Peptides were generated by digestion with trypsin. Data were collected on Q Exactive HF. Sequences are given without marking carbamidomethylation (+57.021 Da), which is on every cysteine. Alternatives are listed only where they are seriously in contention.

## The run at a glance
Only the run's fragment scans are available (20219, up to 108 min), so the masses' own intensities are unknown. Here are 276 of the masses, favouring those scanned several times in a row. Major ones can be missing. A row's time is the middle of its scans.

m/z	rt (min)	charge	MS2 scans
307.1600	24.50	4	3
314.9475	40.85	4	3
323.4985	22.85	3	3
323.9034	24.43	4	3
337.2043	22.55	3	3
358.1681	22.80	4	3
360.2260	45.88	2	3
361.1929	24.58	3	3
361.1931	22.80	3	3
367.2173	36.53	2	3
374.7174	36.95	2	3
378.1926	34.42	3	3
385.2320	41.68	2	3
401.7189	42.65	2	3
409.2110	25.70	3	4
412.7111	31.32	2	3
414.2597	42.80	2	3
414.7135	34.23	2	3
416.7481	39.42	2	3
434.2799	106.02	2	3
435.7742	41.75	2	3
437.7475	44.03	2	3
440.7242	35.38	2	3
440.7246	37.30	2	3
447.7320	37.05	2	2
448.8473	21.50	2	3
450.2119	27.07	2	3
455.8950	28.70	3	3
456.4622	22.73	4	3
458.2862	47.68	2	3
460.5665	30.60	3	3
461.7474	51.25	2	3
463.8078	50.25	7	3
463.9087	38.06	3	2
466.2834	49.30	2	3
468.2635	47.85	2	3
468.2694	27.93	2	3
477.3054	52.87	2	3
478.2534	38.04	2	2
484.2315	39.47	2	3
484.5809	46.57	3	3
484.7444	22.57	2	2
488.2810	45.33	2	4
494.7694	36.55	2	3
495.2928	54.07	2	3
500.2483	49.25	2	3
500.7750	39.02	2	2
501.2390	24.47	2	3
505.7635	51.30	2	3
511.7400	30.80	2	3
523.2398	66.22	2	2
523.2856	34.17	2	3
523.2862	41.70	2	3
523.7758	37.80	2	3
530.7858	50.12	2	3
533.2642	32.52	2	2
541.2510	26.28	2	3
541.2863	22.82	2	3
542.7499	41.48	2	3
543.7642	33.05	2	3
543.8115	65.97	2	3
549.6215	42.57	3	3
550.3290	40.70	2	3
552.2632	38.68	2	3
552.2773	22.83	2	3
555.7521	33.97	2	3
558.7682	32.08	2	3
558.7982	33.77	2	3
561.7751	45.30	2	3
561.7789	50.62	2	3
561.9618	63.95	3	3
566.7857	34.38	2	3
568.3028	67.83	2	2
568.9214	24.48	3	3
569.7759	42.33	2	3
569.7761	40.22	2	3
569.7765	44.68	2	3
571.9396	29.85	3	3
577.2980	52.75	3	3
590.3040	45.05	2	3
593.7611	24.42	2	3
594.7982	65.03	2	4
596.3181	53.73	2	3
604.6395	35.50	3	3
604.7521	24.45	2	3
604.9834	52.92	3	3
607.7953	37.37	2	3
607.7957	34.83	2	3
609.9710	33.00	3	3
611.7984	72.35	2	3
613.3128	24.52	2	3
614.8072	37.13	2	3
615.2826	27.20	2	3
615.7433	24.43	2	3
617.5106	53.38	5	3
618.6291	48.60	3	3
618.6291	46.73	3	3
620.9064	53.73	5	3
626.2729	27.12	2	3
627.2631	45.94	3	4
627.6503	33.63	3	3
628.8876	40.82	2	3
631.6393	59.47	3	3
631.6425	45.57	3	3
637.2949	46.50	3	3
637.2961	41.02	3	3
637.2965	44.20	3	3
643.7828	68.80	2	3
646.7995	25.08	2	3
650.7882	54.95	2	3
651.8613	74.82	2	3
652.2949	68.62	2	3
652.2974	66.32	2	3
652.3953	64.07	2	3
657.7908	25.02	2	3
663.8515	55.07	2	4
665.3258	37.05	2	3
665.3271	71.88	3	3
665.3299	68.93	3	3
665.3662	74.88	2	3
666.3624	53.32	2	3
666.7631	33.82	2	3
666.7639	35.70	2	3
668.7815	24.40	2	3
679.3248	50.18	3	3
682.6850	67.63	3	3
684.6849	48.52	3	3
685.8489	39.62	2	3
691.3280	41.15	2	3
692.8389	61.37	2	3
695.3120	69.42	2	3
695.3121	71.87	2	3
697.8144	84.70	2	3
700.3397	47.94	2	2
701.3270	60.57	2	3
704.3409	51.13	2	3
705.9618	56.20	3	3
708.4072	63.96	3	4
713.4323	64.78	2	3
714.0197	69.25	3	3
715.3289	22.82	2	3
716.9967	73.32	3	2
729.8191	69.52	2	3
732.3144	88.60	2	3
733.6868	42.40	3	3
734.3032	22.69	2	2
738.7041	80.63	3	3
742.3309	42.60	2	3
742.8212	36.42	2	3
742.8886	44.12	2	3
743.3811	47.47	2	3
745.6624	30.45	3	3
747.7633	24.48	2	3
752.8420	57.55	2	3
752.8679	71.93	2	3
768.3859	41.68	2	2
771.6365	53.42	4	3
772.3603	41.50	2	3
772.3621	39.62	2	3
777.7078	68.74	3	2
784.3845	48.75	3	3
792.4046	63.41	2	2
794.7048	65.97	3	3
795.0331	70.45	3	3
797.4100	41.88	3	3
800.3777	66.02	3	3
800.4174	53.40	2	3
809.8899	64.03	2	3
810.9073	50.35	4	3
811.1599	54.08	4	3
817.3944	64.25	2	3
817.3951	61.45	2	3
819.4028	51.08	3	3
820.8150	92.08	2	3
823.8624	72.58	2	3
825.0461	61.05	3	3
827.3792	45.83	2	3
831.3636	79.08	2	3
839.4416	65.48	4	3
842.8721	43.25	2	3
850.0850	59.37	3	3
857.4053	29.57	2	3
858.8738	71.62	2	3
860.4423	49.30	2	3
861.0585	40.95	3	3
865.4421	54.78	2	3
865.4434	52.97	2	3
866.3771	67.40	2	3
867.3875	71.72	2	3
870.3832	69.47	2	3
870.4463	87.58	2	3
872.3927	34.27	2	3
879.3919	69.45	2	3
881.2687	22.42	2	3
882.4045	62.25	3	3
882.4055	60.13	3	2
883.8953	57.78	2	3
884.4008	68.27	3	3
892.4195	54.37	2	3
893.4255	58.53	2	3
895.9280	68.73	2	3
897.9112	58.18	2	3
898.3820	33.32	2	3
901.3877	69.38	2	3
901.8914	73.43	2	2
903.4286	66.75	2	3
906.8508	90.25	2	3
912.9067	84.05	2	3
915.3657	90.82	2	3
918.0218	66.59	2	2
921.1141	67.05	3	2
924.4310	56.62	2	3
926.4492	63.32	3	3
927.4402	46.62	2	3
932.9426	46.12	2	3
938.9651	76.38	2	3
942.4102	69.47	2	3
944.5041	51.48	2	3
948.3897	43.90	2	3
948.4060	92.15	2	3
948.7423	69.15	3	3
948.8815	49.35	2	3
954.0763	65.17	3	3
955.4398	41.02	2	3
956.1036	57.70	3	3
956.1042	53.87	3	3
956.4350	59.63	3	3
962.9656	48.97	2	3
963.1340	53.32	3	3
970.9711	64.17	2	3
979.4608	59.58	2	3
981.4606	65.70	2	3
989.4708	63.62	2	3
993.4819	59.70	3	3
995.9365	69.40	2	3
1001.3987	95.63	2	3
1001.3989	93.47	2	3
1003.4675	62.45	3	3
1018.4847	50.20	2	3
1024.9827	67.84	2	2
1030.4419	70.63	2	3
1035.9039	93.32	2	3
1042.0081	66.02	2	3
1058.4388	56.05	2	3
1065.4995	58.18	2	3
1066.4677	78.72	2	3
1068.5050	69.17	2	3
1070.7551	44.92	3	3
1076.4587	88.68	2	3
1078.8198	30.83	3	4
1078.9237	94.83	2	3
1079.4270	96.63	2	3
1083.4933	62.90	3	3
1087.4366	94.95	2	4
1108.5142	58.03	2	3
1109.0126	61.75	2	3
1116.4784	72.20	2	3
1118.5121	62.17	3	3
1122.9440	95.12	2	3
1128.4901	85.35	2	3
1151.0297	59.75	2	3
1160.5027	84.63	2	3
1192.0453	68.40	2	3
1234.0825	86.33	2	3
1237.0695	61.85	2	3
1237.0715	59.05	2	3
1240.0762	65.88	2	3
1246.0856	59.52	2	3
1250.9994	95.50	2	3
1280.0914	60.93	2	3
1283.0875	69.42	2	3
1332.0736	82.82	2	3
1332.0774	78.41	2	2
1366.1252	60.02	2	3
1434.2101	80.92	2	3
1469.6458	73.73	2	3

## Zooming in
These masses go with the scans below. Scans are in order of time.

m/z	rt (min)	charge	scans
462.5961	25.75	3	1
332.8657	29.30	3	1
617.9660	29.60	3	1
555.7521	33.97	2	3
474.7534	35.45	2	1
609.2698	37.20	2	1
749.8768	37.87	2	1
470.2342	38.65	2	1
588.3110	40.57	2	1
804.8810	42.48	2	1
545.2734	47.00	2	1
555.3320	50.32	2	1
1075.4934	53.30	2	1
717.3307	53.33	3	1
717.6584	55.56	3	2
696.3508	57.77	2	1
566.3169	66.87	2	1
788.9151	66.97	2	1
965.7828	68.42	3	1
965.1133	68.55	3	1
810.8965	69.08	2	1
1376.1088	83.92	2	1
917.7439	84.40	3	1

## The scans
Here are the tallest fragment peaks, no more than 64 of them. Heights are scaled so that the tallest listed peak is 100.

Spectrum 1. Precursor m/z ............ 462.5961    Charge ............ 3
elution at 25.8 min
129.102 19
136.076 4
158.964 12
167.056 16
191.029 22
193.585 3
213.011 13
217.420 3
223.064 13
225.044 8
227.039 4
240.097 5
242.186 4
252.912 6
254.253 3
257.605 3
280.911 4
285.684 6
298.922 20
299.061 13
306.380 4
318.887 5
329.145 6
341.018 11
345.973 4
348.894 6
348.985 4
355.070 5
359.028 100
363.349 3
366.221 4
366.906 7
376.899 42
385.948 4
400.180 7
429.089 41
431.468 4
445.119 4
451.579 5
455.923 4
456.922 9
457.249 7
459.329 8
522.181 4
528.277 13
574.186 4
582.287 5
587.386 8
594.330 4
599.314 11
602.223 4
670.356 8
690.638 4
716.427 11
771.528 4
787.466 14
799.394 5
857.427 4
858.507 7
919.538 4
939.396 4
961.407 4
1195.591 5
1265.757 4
Annotated peaks:
| m/z | ion |
|---|---|
| 459.329 | y4 |
| 587.386 | y5 +Q |
| 716.427 | y6 +E |
| 787.466 | y7 +A |
| 858.507 | y8 +A |
| 528.277 | b5 |
| 599.314 | b6 +A |
| 670.356 | b7 +A |
| 799.394 | b8 +E |
| 129.102 | y1-H2O |
| 285.684 | y5-NH3 2+ |
| 582.287 | b6-NH3 |
| 456.922 | prec-NH3 3+ |
ID: KAEQAAAEQALKK
ID confidence: near certain, 98%

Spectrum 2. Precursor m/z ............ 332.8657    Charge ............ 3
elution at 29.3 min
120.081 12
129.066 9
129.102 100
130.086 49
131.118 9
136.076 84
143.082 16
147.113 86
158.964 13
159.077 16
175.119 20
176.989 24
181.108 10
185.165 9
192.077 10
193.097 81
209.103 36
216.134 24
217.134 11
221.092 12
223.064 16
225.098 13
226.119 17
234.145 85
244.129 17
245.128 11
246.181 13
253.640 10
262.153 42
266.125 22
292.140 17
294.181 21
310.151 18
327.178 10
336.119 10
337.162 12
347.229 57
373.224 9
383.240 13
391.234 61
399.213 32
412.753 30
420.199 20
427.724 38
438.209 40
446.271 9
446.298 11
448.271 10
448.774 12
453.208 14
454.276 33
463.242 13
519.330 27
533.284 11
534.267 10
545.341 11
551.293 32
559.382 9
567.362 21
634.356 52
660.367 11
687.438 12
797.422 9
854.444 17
Annotated peaks:
| m/z | ion |
|---|---|
| 147.113 | y1 +K |
| 234.145 | y2 +S |
| 347.229 | y3 +L |
| 446.298 | y4 +V |
| 559.382 | y5 +L |
| 687.438 | y6 +Q |
| 412.753 | y7 2+ +H |
| 448.271 | y8 2+ +A |
| 310.151 | b3 +TAH |
| 438.209 | b4 +Q |
| 551.293 | b5 +L |
| 129.102 | y1-H2O |
| 130.086 | y1-NH3 |
| 216.134 | y2-H2O |
| 292.140 | b3-H2O |
| 420.199 | b4-H2O |
| 533.284 | b5-H2O |
| 534.267 | b5-NH3 |
| 373.224 | b7-H2O 2+ |
| 337.162 | internal AHQ |
ID: TAHQLVLSK
ID confidence: near certain, 99%
Another precursor seems to contribute: AAGYDKPFK [z=3] - b2 143.082, y2 294.181, y3 391.234, y4 519.330, y5 634.356, y6 797.422, y7 854.444

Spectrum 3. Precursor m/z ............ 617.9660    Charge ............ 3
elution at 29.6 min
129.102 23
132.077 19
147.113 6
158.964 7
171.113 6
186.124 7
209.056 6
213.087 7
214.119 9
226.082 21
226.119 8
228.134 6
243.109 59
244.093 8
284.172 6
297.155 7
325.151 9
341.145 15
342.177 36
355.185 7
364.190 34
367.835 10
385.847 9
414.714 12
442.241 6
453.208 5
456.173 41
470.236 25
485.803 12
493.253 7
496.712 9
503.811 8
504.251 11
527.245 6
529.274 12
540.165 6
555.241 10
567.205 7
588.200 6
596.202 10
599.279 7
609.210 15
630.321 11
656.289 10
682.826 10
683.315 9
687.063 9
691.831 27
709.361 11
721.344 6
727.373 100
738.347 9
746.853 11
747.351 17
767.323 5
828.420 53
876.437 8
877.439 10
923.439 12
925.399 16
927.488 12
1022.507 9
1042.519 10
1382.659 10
Annotated peaks:
| m/z | ion |
|---|---|
| 147.113 | y1 +K |
| 284.172 | y2 +H |
| 442.241 | y4 +GT |
| 529.274 | y5 +S |
| 630.321 | y6 +T |
| 727.373 | y7 +P |
| 364.190 | y7 2+ |
| 828.420 | y8 +T |
| 414.714 | y8 2+ |
| 927.488 | y9 +V |
| 1042.519 | y10 +D |
| 1382.659 | y13 +PDQ |
| 691.831 | y13 2+ |
| 243.109 | b2 +NQ |
| 342.177 | b3 +V |
| 470.236 | b4 +Q |
| 925.399 | b8 |
| 129.102 | y1-H2O |
| 709.361 | y7-H2O |
| 355.185 | y7-H2O 2+ |
| 682.826 | y13-H2O 2+ |
| 683.315 | y13-NH3 2+ |
| 746.853 | y14-H2O 2+ |
| 747.351 | y14-NH3 2+ |
| 226.082 | b2-NH3 |
| 325.151 | b3-NH3 |
| 453.208 | b4-NH3 |
| 213.087 | internal PD |
| 226.119 | internal QP |
| 228.134 | internal QV |
| 244.093 | internal DQ |
| 341.145 | internal QPD |
| 456.173 | internal PDQD |
| 555.241 | internal PDQDV |
| 656.289 | internal PDQDVT |
ID: NQVQPDQDVTPTSGTHK
ID confidence: near certain, 99%

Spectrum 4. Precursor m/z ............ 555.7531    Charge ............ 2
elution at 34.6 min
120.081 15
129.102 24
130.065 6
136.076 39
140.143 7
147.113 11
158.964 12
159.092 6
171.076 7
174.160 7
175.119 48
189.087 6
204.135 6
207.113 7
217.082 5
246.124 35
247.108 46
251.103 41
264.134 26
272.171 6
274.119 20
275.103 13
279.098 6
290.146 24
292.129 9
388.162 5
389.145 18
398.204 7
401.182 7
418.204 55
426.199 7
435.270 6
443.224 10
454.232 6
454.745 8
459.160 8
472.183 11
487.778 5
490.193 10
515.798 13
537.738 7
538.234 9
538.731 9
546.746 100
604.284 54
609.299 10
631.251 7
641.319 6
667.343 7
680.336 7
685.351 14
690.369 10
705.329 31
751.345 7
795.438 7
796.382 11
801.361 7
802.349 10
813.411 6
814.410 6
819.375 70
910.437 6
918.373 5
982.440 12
Annotated peaks:
| m/z | ion |
|---|---|
| 175.119 | y1 +R |
| 290.146 | y2 +N[Deamidated] |
| 418.204 | y3 +Q |
| 604.284 | y4 +W |
| 705.329 | y5 +T |
| 819.375 | y6 +N |
| 982.440 | y7 +Y |
| 292.129 | b2 +QY |
| 401.182 | y3-NH3 |
| 801.361 | y6-H2O |
| 802.349 | y6-NH3 |
| 274.119 | b2-H2O |
| 275.103 | b2-NH3 |
| 388.162 | b3-H2O |
| 389.145 | b3-NH3 |
| 490.193 | b4-NH3 |
| 918.373 | b7-H2O |
| 264.134 | a2 |
| 546.746 | prec-H2O 2+ |
| 136.076 | immonium Y |
| 159.092 | immonium W |
ID: QYNTWQN[Deamidated]R
ID confidence: near certain, 99%

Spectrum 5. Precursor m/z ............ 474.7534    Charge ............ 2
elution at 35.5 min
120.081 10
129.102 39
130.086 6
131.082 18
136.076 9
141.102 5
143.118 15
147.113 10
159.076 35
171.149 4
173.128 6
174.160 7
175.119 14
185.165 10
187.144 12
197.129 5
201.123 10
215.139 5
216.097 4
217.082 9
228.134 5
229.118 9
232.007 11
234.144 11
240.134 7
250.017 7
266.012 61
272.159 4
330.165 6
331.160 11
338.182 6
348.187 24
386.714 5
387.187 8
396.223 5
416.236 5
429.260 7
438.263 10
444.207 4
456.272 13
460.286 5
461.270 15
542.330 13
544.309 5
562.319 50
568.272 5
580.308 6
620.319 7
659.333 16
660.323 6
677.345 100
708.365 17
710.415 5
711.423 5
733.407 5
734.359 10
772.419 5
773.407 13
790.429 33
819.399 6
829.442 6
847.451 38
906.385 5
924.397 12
Annotated peaks:
| m/z | ion |
|---|---|
| 147.113 | y1 +K |
| 234.144 | y2 +S |
| 348.187 | y3 +N |
| 461.270 | y4 +L |
| 562.319 | y5 +T |
| 677.345 | y6 +D |
| 790.429 | y7 +L |
| 847.451 | y8 +G |
| 159.076 | b2 +TG |
| 272.159 | b3 +L |
| 387.187 | b4 +D |
| 129.102 | y1-H2O |
| 130.086 | y1-NH3 |
| 331.160 | y3-NH3 |
| 544.309 | y5-H2O |
| 659.333 | y6-H2O |
| 660.323 | y6-NH3 |
| 772.419 | y7-H2O |
| 773.407 | y7-NH3 |
| 386.714 | y7-H2O 2+ |
| 829.442 | y8-H2O |
| 131.082 | a2 |
| 187.144 | internal TL-CO |
| 197.129 | internal TL-H2O |
| 201.123 | internal LD-CO |
| 215.139 | internal TL |
| 217.082 | internal DT |
| 228.134 | internal LN |
| 229.118 | internal LD |
| 330.165 | internal LDT |
| 444.207 | internal DTLN |
ID: TGLDTLNSK
ID confidence: near certain, 99%

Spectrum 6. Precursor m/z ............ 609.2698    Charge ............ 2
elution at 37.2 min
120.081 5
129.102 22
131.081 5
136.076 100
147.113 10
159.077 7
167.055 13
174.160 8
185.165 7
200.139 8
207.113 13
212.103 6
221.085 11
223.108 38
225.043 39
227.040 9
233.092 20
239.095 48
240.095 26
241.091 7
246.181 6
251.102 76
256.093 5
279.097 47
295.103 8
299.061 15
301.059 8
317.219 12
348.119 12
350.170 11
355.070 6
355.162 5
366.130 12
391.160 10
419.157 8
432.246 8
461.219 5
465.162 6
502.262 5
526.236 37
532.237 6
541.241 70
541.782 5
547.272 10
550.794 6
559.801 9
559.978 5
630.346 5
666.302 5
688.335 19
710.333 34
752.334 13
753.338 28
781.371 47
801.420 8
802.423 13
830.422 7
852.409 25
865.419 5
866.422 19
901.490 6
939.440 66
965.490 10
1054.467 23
Annotated peaks:
| m/z | ion |
|---|---|
| 147.113 | y1 +K |
| 246.181 | y2 +V |
| 317.219 | y3 +A |
| 432.246 | y4 +D |
| 547.272 | y5 +D |
| 710.333 | y6 +Y |
| 781.371 | y7 +A |
| 852.409 | y8 +A |
| 939.440 | y9 +S |
| 1054.467 | y10 +D |
| 279.097 | b2 +YD |
| 366.130 | b3 +S |
| 129.102 | y1-H2O |
| 461.219 | y9-H2O 2+ |
| 348.119 | b3-H2O |
| 419.157 | b4-H2O |
| 251.102 | a2 |
| 131.081 | internal SA-CO |
| 159.077 | internal SA |
| 465.162 | internal AYDD |
| 136.076 | immonium Y |
ID: YDSAAYDDAVK
ID confidence: near certain, 99%

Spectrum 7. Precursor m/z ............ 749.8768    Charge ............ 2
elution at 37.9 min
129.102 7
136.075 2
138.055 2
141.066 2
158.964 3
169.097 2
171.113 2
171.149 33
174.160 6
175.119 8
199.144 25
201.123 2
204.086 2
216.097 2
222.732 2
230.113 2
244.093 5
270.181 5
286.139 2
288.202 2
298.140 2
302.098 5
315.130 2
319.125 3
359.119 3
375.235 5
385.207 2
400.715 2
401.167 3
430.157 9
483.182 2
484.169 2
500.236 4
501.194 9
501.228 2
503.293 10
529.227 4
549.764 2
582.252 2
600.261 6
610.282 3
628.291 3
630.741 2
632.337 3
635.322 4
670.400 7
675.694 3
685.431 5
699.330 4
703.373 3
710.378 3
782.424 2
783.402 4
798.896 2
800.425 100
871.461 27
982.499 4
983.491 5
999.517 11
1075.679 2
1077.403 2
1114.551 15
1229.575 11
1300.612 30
Annotated peaks:
| m/z | ion |
|---|---|
| 175.119 | y1 +R |
| 288.202 | y2 +L |
| 375.235 | y3 +S |
| 503.293 | y4 +Q |
| 632.337 | y5 +E |
| 703.373 | y6 +A |
| 800.425 | y7 +P |
| 400.715 | y7 2+ |
| 871.461 | y8 +A |
| 999.517 | y9 +Q |
| 1114.551 | y10 +D |
| 1229.575 | y11 +D |
| 1300.612 | y12 +A |
| 199.144 | b2 +VV |
| 270.181 | b3 +A |
| 385.207 | b4 +D |
| 500.236 | b5 +D |
| 628.291 | b6 +Q |
| 699.330 | b7 +A |
| 783.402 | y7-NH3 |
| 982.499 | y9-NH3 |
| 610.282 | b6-H2O |
| 171.149 | a2 |
| 169.097 | internal AP |
| 171.113 | internal VA |
| 201.123 | internal SL |
| 216.097 | internal QS |
| 244.093 | internal DQ |
| 286.139 | internal VAD |
| 298.140 | internal PAE |
| 302.098 | internal ADD |
| 315.130 | internal DQA |
| 359.119 | internal DDQ |
| 401.167 | internal VADD |
| 430.157 | internal ADDQ |
ID: VVADDQAPAEQSLR
ID confidence: near certain, 99%

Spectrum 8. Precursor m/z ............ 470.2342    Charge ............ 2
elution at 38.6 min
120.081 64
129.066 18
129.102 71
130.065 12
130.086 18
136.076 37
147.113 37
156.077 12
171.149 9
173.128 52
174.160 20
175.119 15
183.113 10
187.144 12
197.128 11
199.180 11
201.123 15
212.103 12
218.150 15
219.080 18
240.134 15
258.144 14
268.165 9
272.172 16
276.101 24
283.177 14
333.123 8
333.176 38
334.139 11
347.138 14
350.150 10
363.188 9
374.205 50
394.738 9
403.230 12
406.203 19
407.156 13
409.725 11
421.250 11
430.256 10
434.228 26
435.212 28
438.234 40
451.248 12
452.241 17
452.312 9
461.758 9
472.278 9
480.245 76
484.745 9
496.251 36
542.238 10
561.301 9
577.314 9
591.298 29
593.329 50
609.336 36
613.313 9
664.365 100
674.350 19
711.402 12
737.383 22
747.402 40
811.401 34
Annotated peaks:
| m/z | ion |
|---|---|
| 147.113 | y1 +K |
| 333.176 | y3 +GE |
| 480.245 | y4 +F |
| 593.329 | y5 +L |
| 664.365 | y6 +A |
| 811.401 | y7 +M[Oxidation] |
| 406.203 | y7 2+ |
| 129.066 | b2 +GA |
| 276.101 | b3 +M[Oxidation] |
| 347.138 | b4 +A |
| 129.102 | y1-H2O |
| 130.086 | y1-NH3 |
| 258.144 | y2-H2O |
| 747.402 | y7-CH4SO |
| 374.205 | y7-CH4SO 2+ |
| 212.103 | b3-CH4SO |
| 438.234 | prec-CH4SO 2+ |
| 334.139 | internal FGE |
| 120.081 | immonium F |
ID: GAM[Oxidation]ALFGEK
ID confidence: near certain, 99%

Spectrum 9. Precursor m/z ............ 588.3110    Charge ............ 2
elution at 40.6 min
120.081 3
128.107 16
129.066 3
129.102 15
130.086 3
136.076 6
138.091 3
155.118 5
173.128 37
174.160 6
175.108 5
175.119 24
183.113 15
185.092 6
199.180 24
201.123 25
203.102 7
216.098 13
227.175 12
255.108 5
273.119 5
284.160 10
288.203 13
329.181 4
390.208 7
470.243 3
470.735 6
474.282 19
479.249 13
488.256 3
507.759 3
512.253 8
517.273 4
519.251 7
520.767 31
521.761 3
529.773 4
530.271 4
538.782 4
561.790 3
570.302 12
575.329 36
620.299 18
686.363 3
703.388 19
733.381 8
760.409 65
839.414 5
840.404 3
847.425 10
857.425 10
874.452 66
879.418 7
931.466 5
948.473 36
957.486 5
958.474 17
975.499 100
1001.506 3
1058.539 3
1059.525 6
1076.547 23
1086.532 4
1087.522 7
Annotated peaks:
| m/z | ion |
|---|---|
| 175.119 | y1 +R |
| 288.203 | y2 +L |
| 474.282 | y3 +W |
| 575.329 | y4 +T |
| 703.388 | y5 +Q |
| 760.409 | y6 +G |
| 874.452 | y7 +N |
| 975.499 | y8 +T |
| 488.256 | y8 2+ |
| 1076.547 | y9 +T |
| 538.782 | y9 2+ |
| 201.123 | b2 +VT |
| 1001.506 | b9 |
| 686.363 | y5-NH3 |
| 857.425 | y7-NH3 |
| 957.486 | y8-H2O |
| 958.474 | y8-NH3 |
| 479.249 | y8-H2O 2+ |
| 1058.539 | y9-H2O |
| 1059.525 | y9-NH3 |
| 529.773 | y9-H2O 2+ |
| 183.113 | b2-H2O |
| 284.160 | b3-H2O |
| 173.128 | a2 |
| 175.108 | internal TT-CO |
| 185.092 | internal TT-H2O |
| 203.102 | internal TT |
| 216.098 | internal TN |
| 255.108 | internal TNG-H2O |
| 273.119 | internal TNG |
| 530.271 | y9-H2O 2+ M+1 |
ID: VTTNGQTWLR
ID confidence: near certain, 99%

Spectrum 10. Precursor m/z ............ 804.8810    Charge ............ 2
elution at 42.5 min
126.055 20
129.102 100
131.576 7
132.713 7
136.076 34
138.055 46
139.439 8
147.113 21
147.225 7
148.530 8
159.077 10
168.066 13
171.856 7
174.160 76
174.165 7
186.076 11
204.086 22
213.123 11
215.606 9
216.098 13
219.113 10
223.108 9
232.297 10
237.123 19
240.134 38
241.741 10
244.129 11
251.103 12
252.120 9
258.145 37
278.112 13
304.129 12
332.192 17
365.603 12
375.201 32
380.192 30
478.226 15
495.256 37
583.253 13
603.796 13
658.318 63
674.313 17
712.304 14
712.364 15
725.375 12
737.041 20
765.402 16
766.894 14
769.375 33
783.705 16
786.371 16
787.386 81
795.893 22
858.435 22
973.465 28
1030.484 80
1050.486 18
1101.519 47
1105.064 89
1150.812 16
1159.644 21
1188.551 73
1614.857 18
Annotated peaks:
| m/z | ion |
|---|---|
| 147.113 | y1 +K |
| 332.192 | y3 +NA |
| 495.256 | y4 +Y |
| 658.318 | y5 +Y |
| 858.435 | y7 +TV |
| 973.465 | y8 +D |
| 1030.484 | y9 +G |
| 1101.519 | y10 +A |
| 1188.551 | y11 +S |
| 258.145 | b3 +VGT |
| 478.226 | y4-NH3 |
| 240.134 | b3-H2O |
| 129.102 | a2 |
| 216.098 | internal SAG |
| 136.076 | immonium Y |
ID: VGTYSAGDTVYYNAK
ID confidence: near certain, 99%

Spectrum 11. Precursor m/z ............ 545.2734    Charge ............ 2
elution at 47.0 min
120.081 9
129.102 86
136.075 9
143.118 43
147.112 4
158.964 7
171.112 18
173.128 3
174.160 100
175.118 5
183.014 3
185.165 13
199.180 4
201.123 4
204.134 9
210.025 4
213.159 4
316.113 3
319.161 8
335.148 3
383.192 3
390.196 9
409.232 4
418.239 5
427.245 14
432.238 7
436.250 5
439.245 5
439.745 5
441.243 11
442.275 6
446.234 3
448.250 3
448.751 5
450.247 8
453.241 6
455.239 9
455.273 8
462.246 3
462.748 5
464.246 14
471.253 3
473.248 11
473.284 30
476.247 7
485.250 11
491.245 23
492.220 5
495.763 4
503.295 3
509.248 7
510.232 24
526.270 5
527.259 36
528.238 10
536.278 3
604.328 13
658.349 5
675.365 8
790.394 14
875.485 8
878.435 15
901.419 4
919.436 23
Annotated peaks:
| m/z | ion |
|---|---|
| 147.112 | y1 +K |
| 204.134 | y2 +G |
| 319.161 | y3 +D |
| 390.196 | y4 +A |
| 491.245 | y5 +T |
| 604.328 | y6 +L |
| 675.365 | y7 +A |
| 790.394 | y8 +D |
| 919.436 | y9 +E |
| 171.112 | b2 +GI |
| 129.102 | y1-H2O |
| 901.419 | y9-H2O |
| 143.118 | a2 |
| 316.113 | internal EDA |
ID: GIEDALTADGK
ID confidence: near certain, 99%

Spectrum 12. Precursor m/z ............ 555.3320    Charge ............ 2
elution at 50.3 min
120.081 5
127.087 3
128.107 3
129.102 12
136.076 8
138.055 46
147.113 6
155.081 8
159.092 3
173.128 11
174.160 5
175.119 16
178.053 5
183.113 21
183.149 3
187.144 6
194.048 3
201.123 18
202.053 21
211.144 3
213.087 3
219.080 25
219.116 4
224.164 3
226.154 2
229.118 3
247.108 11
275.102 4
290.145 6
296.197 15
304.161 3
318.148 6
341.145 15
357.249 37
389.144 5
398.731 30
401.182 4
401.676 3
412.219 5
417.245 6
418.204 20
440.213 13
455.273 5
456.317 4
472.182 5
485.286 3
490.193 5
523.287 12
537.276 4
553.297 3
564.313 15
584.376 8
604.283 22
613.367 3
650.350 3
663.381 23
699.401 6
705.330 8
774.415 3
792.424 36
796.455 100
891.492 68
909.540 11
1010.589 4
Annotated peaks:
| m/z | ion |
|---|---|
| 147.113 | y1 +K |
| 357.249 | y3 +PI |
| 456.317 | y4 +V |
| 584.376 | y5 +Q |
| 699.401 | y6 +D |
| 796.455 | y7 +P |
| 398.731 | y7 2+ |
| 909.540 | y8 +I |
| 455.273 | y8 2+ |
| 1010.589 | y9 +T |
| 201.123 | b2 +VT |
| 129.102 | y1-H2O |
| 183.113 | b2-H2O |
| 296.197 | b3-H2O |
| 173.128 | a2 |
| 341.145 | internal PDQ |
| 440.213 | internal PDQV |
| 650.350 | internal PDQVPI |
ID: VTIPDQVPIK
ID confidence: near certain, 99%
Another precursor seems to contribute: AM[Oxidation]VEVFLER [z=2] - y1 175.119, b2 219.080, y2 304.161, b3 318.148, y3 417.245, y4 564.313, y5 663.381, y6 792.424, y7 891.492

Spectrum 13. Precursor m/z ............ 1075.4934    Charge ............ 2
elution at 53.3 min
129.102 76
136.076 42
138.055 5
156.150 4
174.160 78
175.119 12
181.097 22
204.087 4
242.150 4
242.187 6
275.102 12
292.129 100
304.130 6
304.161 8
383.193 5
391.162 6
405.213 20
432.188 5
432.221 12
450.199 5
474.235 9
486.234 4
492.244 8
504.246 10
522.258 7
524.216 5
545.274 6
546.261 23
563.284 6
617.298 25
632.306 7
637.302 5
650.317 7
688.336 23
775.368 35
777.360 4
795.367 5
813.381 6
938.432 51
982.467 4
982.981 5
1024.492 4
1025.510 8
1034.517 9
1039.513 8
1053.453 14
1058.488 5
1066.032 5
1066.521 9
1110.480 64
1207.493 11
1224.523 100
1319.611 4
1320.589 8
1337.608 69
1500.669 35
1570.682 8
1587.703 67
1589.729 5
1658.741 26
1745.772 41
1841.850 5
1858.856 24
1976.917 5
Annotated peaks:
| m/z | ion |
|---|---|
| 175.119 | y1 +R |
| 304.161 | y2 +E |
| 432.221 | y3 +Q |
| 546.261 | y4 +N |
| 617.298 | y5 +A |
| 688.336 | y6 +A |
| 775.368 | y7 +S |
| 938.432 | y8 +Y |
| 1053.453 | y9 +D |
| 1110.480 | y10 +G |
| 1224.523 | y11 +N |
| 1337.608 | y12 +L |
| 1500.669 | y13 +Y |
| 1587.703 | y14 +S |
| 1658.741 | y15 +A |
| 1745.772 | y16 +S |
| 1858.856 | y17 +L |
| 292.129 | b2 +YQ |
| 405.213 | b3 +L |
| 492.244 | b4 +S |
| 563.284 | b5 +A |
| 650.317 | b6 +S |
| 813.381 | b7 +Y |
| 1207.493 | y11-NH3 |
| 1320.589 | y12-NH3 |
| 1570.682 | y14-NH3 |
| 275.102 | b2-NH3 |
| 474.235 | b4-H2O |
| 545.274 | b5-H2O |
| 632.306 | b6-H2O |
| 795.367 | b7-H2O |
| 242.150 | internal QL |
| 136.076 | immonium Y |
ID: YQLSASYLNGDYSAANQER
ID confidence: near certain, 99%

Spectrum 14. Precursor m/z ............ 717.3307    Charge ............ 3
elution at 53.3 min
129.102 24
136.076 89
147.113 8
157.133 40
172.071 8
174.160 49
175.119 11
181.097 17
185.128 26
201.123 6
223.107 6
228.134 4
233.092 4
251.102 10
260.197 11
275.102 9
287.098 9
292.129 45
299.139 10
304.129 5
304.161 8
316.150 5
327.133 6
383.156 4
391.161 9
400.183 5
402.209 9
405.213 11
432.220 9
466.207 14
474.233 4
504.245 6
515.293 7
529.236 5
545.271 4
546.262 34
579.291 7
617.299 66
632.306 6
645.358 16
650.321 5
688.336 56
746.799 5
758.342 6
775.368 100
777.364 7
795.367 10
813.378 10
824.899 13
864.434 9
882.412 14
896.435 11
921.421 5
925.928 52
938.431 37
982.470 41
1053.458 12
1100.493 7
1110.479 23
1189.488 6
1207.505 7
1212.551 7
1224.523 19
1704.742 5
Same neutral mass as scan 13, in a different charge state and at about the same time. Recurring here: that scan's y4, y5, y6, y7, y8, y9, y10 and y11.
Annotated peaks:
| m/z | ion |
|---|---|
| 175.119 | y1 +R |
| 304.161 | y2 +E |
| 432.220 | y3 +Q |
| 546.262 | y4 +N |
| 617.299 | y5 +A |
| 688.336 | y6 +A |
| 775.368 | y7 +S |
| 938.431 | y8 +Y |
| 1053.458 | y9 +D |
| 1110.479 | y10 +G |
| 1224.523 | y11 +N |
| 292.129 | b2 +YQ |
| 405.213 | b3 +L |
| 813.378 | b7 |
| 1212.551 | b11 |
| 529.236 | y4-NH3 |
| 758.342 | y7-NH3 |
| 1207.505 | y11-NH3 |
| 275.102 | b2-NH3 |
| 474.233 | b4-H2O |
| 545.271 | b5-H2O |
| 632.306 | b6-H2O |
| 795.367 | b7-H2O |
| 172.071 | internal NG |
| 201.123 | internal LS |
| 223.107 | internal SY-CO |
| 228.134 | internal LN |
| 233.092 | internal SY-H2O |
| 251.102 | internal SY |
| 287.098 | internal NGD |
| 400.183 | internal LNGD |
| 136.076 | immonium Y |
ID: YQLSASYLNGDYSAANQER
ID confidence: near certain, 99%

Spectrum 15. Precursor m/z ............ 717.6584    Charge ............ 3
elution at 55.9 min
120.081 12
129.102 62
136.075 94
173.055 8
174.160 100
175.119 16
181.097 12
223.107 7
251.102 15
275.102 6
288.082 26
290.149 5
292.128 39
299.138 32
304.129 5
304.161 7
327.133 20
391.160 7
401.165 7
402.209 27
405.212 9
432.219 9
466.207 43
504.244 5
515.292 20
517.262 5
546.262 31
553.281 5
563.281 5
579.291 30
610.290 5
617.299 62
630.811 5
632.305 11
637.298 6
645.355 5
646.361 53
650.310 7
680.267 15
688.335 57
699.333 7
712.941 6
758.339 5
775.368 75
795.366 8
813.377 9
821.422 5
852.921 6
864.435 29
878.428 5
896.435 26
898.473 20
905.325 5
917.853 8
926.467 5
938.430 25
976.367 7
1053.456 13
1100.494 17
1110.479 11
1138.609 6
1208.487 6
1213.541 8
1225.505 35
Relative to scan 13, the neutral mass is about 0.98 Da heavier. The peaks in common include scan 13's y3, y4, y5, y6, y7, y8, y9 and y10. Shifted by that mass: scan 13's y11 to 1225.505.
Annotated peaks:
| m/z | ion |
|---|---|
| 175.119 | y1 +R |
| 304.161 | y2 +E |
| 432.219 | y3 +Q |
| 546.262 | y4 +N |
| 617.299 | y5 +A |
| 688.335 | y6 +A |
| 775.368 | y7 +S |
| 938.430 | y8 +Y |
| 1053.456 | y9 +D |
| 1110.479 | y10 +G |
| 1225.505 | y11 +N[Deamidated] |
| 292.128 | b2 +YQ |
| 405.212 | b3 +L |
| 563.281 | b5 +SA |
| 650.310 | b6 +S |
| 813.377 | b7 +Y |
| 926.467 | b8 +L |
| 1213.541 | b11 +N[Deamidated]GD |
| 758.339 | y7-NH3 |
| 1208.487 | y11-NH3 |
| 275.102 | b2-NH3 |
| 632.305 | b6-H2O |
| 795.366 | b7-H2O |
| 173.055 | internal N[Deamidated]G |
| 223.107 | internal SY-CO |
| 251.102 | internal SY |
| 288.082 | internal N[Deamidated]GD |
| 401.165 | internal LN[Deamidated]GD |
| 136.075 | immonium Y |
ID: YQLSASYLN[Deamidated]GDYSAANQER
ID confidence: near certain, 99%

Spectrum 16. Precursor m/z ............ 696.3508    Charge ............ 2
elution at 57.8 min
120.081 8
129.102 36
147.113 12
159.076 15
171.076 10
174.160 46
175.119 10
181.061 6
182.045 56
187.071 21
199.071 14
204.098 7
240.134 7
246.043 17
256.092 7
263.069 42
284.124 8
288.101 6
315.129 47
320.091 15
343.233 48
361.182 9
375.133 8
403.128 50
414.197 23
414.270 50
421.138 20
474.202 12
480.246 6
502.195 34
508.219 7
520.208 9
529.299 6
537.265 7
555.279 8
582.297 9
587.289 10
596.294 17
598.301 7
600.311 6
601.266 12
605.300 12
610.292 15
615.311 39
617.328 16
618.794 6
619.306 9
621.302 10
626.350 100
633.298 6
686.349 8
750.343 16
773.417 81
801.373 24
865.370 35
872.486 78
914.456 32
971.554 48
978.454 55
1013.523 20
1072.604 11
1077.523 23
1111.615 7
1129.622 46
Annotated peaks:
| m/z | ion |
|---|---|
| 147.113 | y1 +K |
| 343.233 | y3 +PV |
| 414.270 | y4 +A |
| 529.299 | y5 +D |
| 626.350 | y6 +P |
| 773.417 | y7 +F |
| 872.486 | y8 +V |
| 971.554 | y9 +V |
| 1072.604 | y10 +T |
| 1129.622 | y11 +G |
| 263.069 | b2 +DM[Oxidation] |
| 320.091 | b3 +G |
| 421.138 | b4 +T |
| 520.208 | b5 +V |
| 129.102 | y1-H2O |
| 1111.615 | y11-H2O |
| 199.071 | b2-CH4SO |
| 256.092 | b3-CH4SO |
| 403.128 | b4-H2O |
| 502.195 | b5-H2O |
| 555.279 | b6-CH4SO |
| 601.266 | b6-H2O |
| 159.076 | internal GT |
| 284.124 | internal PDA |
| 480.246 | internal PDAPV |
| 120.081 | immonium F |
ID: DM[Oxidation]GTVVFPDAPVK
ID confidence: near certain, 99%
Another precursor seems to contribute: DAQVLDELM[Oxidation]GER [z=2] - y1 175.119, b2 187.071, b3 315.129, y3 361.182, b4 414.197, y4 508.219, y5 621.302, y6 750.343, y7 865.370, y8 978.454, y9 1077.523

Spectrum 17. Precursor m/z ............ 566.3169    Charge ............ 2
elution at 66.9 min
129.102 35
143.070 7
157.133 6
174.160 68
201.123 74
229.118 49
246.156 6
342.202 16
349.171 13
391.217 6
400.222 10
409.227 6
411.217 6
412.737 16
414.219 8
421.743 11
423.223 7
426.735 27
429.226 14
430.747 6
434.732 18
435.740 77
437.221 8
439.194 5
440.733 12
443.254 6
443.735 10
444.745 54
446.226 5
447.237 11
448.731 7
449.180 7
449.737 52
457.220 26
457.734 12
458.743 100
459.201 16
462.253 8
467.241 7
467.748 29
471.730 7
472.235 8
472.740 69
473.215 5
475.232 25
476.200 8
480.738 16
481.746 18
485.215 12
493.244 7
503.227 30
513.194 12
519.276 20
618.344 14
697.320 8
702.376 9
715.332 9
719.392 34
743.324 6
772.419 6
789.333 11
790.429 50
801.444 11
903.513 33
Annotated peaks:
| m/z | ion |
|---|---|
| 349.171 | y3 +SDK |
| 462.253 | y4 +L |
| 519.276 | y5 +G |
| 618.344 | y6 +V |
| 719.392 | y7 +T |
| 790.429 | y8 +A |
| 903.513 | y9 +L |
| 229.118 | b2 +DL |
| 342.202 | b3 +L |
| 129.102 | y1-H2O |
| 772.419 | y8-H2O |
| 443.254 | y9-H2O 2+ |
| 201.123 | a2 |
ID: DLLATVGLSDK
ID confidence: near certain, 99%

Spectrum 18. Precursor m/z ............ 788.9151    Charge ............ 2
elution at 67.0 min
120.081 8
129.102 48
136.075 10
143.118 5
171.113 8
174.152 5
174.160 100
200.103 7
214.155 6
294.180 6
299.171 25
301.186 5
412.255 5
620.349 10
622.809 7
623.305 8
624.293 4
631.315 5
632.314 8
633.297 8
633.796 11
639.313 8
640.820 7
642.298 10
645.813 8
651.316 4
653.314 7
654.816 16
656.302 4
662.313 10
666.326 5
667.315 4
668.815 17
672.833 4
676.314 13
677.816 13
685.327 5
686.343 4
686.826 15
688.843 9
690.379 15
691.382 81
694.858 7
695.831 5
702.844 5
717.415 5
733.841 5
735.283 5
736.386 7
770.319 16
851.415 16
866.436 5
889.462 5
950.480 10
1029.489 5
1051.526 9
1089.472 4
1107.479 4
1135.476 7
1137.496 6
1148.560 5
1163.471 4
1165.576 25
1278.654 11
Annotated peaks:
| m/z | ion |
|---|---|
| 294.180 | y2 +FK |
| 623.305 | y5 +DDV |
| 736.386 | y6 +L |
| 851.415 | y7 +D |
| 950.480 | y8 +V |
| 1051.526 | y9 +T |
| 1165.576 | y10 +N |
| 1278.654 | y11 +I |
| 171.113 | b2 +VA |
| 299.171 | b3 +Q |
| 412.255 | b4 +I |
| 129.102 | y1-H2O |
| 631.315 | y11-NH3 2+ |
| 694.858 | y12-H2O 2+ |
| 143.118 | a2 |
| 120.081 | immonium F |
ID: VAQINTVDLDDVFK
ID confidence: near certain, 99%

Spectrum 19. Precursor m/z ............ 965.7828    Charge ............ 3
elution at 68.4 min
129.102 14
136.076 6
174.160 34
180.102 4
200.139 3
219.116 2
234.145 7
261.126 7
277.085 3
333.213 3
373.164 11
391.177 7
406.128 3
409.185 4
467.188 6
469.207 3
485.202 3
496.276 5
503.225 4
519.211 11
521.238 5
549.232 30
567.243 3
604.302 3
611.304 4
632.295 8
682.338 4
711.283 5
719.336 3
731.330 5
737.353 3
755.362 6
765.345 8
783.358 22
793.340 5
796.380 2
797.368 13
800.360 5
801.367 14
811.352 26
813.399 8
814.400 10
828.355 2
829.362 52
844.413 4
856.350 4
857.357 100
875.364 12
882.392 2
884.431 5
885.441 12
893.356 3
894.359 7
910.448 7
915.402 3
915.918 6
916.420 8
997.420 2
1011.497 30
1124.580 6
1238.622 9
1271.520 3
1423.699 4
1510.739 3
Annotated peaks:
| m/z | ion |
|---|---|
| 234.145 | y2 +SK |
| 333.213 | y3 +V |
| 496.276 | y4 +Y |
| 611.304 | y5 +D |
| 682.338 | y6 +A |
| 797.368 | y7 +D |
| 910.448 | y8 +I |
| 1011.497 | y9 +T |
| 1124.580 | y10 +I |
| 1238.622 | y11 +N |
| 1423.699 | y13 +GQ |
| 1510.739 | y14 +S |
| 261.126 | b2 +LM[Oxidation] |
| 519.211 | b4 +EE |
| 632.295 | b5 +I |
| 882.392 | b7 +SY |
| 997.420 | b8 +D |
| 129.102 | y1-H2O |
| 604.302 | a5 |
| 406.128 | internal M[Oxidation]EE |
| 136.076 | immonium Y |
ID: LM[Oxidation]EEISYDASDLSGQNITIDADYVSK selected as M+2
ID confidence: near certain, 99%

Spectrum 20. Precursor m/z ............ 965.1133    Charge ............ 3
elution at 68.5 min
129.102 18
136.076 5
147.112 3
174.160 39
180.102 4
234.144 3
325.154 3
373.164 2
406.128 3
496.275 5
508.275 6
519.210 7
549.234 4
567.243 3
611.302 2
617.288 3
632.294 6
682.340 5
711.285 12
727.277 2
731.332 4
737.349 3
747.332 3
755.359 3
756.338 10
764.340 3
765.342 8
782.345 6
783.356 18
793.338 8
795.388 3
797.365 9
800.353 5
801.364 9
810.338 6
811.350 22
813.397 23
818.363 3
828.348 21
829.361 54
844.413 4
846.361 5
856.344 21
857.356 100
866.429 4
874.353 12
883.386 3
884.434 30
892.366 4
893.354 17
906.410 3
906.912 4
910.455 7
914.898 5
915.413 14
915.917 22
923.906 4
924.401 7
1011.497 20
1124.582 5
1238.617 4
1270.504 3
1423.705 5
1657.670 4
Annotated peaks:
| m/z | ion |
|---|---|
| 147.112 | y1 +K |
| 234.144 | y2 +S |
| 496.275 | y4 +YV |
| 611.302 | y5 +D |
| 682.340 | y6 +A |
| 797.365 | y7 +D |
| 910.455 | y8 +I |
| 1011.497 | y9 +T |
| 1124.582 | y10 +I |
| 1238.617 | y11 +N |
| 1423.705 | y13 +GQ |
| 519.210 | b4 |
| 632.294 | b5 +I |
| 1270.504 | b11 |
| 129.102 | y1-H2O |
| 136.076 | immonium Y |
ID: LM[Oxidation]EEISYDASDLSGQNITIDADYVSK
ID confidence: very likely, 90%

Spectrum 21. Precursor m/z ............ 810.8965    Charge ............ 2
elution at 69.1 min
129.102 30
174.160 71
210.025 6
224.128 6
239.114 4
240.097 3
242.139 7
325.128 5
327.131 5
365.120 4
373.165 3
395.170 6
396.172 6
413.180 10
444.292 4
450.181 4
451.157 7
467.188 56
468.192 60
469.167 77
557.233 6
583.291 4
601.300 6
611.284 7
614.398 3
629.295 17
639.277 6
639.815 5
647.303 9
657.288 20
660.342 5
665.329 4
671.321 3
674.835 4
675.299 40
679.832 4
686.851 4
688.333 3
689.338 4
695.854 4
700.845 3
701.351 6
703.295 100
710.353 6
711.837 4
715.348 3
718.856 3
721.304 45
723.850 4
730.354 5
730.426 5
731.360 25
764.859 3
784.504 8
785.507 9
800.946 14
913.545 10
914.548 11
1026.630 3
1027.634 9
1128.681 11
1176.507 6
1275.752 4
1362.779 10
Annotated peaks: no assignments
ID: none found

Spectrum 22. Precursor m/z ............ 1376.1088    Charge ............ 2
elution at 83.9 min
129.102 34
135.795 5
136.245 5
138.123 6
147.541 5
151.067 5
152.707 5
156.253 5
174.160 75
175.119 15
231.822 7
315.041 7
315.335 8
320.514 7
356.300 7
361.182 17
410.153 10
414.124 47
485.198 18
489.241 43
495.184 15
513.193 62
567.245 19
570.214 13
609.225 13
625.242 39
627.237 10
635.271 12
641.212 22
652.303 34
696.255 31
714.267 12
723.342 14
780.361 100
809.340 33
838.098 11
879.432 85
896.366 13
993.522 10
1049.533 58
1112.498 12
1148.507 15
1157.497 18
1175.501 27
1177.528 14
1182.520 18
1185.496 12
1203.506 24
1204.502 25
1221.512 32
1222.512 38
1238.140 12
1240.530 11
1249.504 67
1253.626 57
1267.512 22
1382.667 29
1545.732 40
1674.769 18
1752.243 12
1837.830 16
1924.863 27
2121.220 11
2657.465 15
Annotated peaks:
| m/z | ion |
|---|---|
| 175.119 | y1 +R |
| 361.182 | y3 +AD |
| 489.241 | y5 +GA |
| 652.303 | y6 +Y |
| 723.342 | y7 +A |
| 780.361 | y8 +G |
| 879.432 | y9 +V |
| 1049.533 | y11 +GI |
| 1253.626 | y13 +GF |
| 1382.667 | y14 +E |
| 1545.732 | y15 +Y |
| 1674.769 | y16 +E |
| 1837.830 | y17 +Y |
| 1924.863 | y18 +S |
| 414.124 | b5 |
| 513.193 | b6 +V |
| 570.214 | b7 +G |
| 627.237 | b8 +G |
| 714.267 | b9 +S |
| 635.271 | y6-NH3 |
| 495.184 | b6-H2O |
| 609.225 | b8-H2O |
| 696.255 | b9-H2O |
| 809.340 | b10-H2O |
| 896.366 | b11-H2O |
| 485.198 | a6 |
ID: SN[Ammonia-loss]GDGVGGSISYEYEGFGIVGAYGAADR
ID confidence: likely, 70%
Other contenders: none of these (long shot, 30%)

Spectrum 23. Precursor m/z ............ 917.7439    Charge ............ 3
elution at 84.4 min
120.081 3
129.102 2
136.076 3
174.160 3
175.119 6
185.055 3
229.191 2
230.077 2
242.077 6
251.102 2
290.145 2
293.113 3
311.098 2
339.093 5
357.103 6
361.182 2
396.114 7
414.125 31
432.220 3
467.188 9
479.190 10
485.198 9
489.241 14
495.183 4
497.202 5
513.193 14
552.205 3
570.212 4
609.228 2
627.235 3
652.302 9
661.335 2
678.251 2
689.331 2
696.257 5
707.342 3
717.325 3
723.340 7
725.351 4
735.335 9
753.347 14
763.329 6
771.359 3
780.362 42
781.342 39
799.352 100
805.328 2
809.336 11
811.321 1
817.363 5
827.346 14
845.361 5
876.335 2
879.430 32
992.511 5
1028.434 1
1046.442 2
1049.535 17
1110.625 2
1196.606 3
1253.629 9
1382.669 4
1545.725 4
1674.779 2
Annotated peaks:
| m/z | ion |
|---|---|
| 175.119 | y1 +R |
| 290.145 | y2 +D |
| 361.182 | y3 +A |
| 432.220 | y4 +A |
| 489.241 | y5 +G |
| 652.302 | y6 +Y |
| 723.340 | y7 +A |
| 780.362 | y8 +G |
| 879.430 | y9 +V |
| 992.511 | y10 +I |
| 1049.535 | y11 +G |
| 1196.606 | y12 +F |
| 1253.629 | y13 +G |
| 1382.669 | y14 +E |
| 1545.725 | y15 +Y |
| 1674.779 | y16 +E |
| 185.055 | b2 +SN[Ammonia-loss] |
| 242.077 | b3 +G |
| 357.103 | b4 +D |
| 414.125 | b5 +G |
| 513.193 | b6 +V |
| 570.212 | b7 +G |
| 627.235 | b8 +G |
| 827.346 | b10 +SI |
| 763.329 | y8-NH3 |
| 339.093 | b4-H2O |
| 396.114 | b5-H2O |
| 495.183 | b6-H2O |
| 552.205 | b7-H2O |
| 609.228 | b8-H2O |
| 696.257 | b9-H2O |
| 809.336 | b10-H2O |
| 485.198 | a6 |
| 799.352 | a10 |
| 230.077 | internal GDG |
| 251.102 | internal SY |
| 293.113 | internal YE |
| 497.202 | internal YEGF |
| 120.081 | immonium F |
| 136.076 | immonium Y |
ID: SN[Ammonia-loss]GDGVGGSISYEYEGFGIVGAYGAADR
ID confidence: likely, 70%
Other contenders: none of these (long shot, 30%)

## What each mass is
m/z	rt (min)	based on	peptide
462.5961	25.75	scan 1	KAEQAAAEQALKK
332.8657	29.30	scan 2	TAHQLVLSK
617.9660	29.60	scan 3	NQVQPDQDVTPTSGTHK
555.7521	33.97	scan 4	QYNTWQN[Deamidated]R
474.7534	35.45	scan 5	TGLDTLNSK
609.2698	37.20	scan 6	YDSAAYDDAVK
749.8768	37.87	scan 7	VVADDQAPAEQSLR
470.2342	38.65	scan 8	GAM[Oxidation]ALFGEK
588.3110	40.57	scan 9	VTTNGQTWLR
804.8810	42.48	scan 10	VGTYSAGDTVYYNAK
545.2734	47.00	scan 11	GIEDALTADGK
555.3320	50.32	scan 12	VTIPDQVPIK
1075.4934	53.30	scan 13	YQLSASYLNGDYSAANQER
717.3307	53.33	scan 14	YQLSASYLNGDYSAANQER
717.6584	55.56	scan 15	YQLSASYLN[Deamidated]GDYSAANQER
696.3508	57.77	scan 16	DM[Oxidation]GTVVFPDAPVK
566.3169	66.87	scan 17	DLLATVGLSDK
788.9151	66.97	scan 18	VAQINTVDLDDVFK
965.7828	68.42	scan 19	LM[Oxidation]EEISYDASDLSGQNITIDADYVSK selected as M+2
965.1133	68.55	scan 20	LM[Oxidation]EEISYDASDLSGQNITIDADYVSK
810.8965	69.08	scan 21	unknown
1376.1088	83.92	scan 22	SN[Ammonia-loss]GDGVGGSISYEYEGFGIVGAYGAADR (uncertain)
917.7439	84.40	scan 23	SN[Ammonia-loss]GDGVGGSISYEYEGFGIVGAYGAADR (uncertain)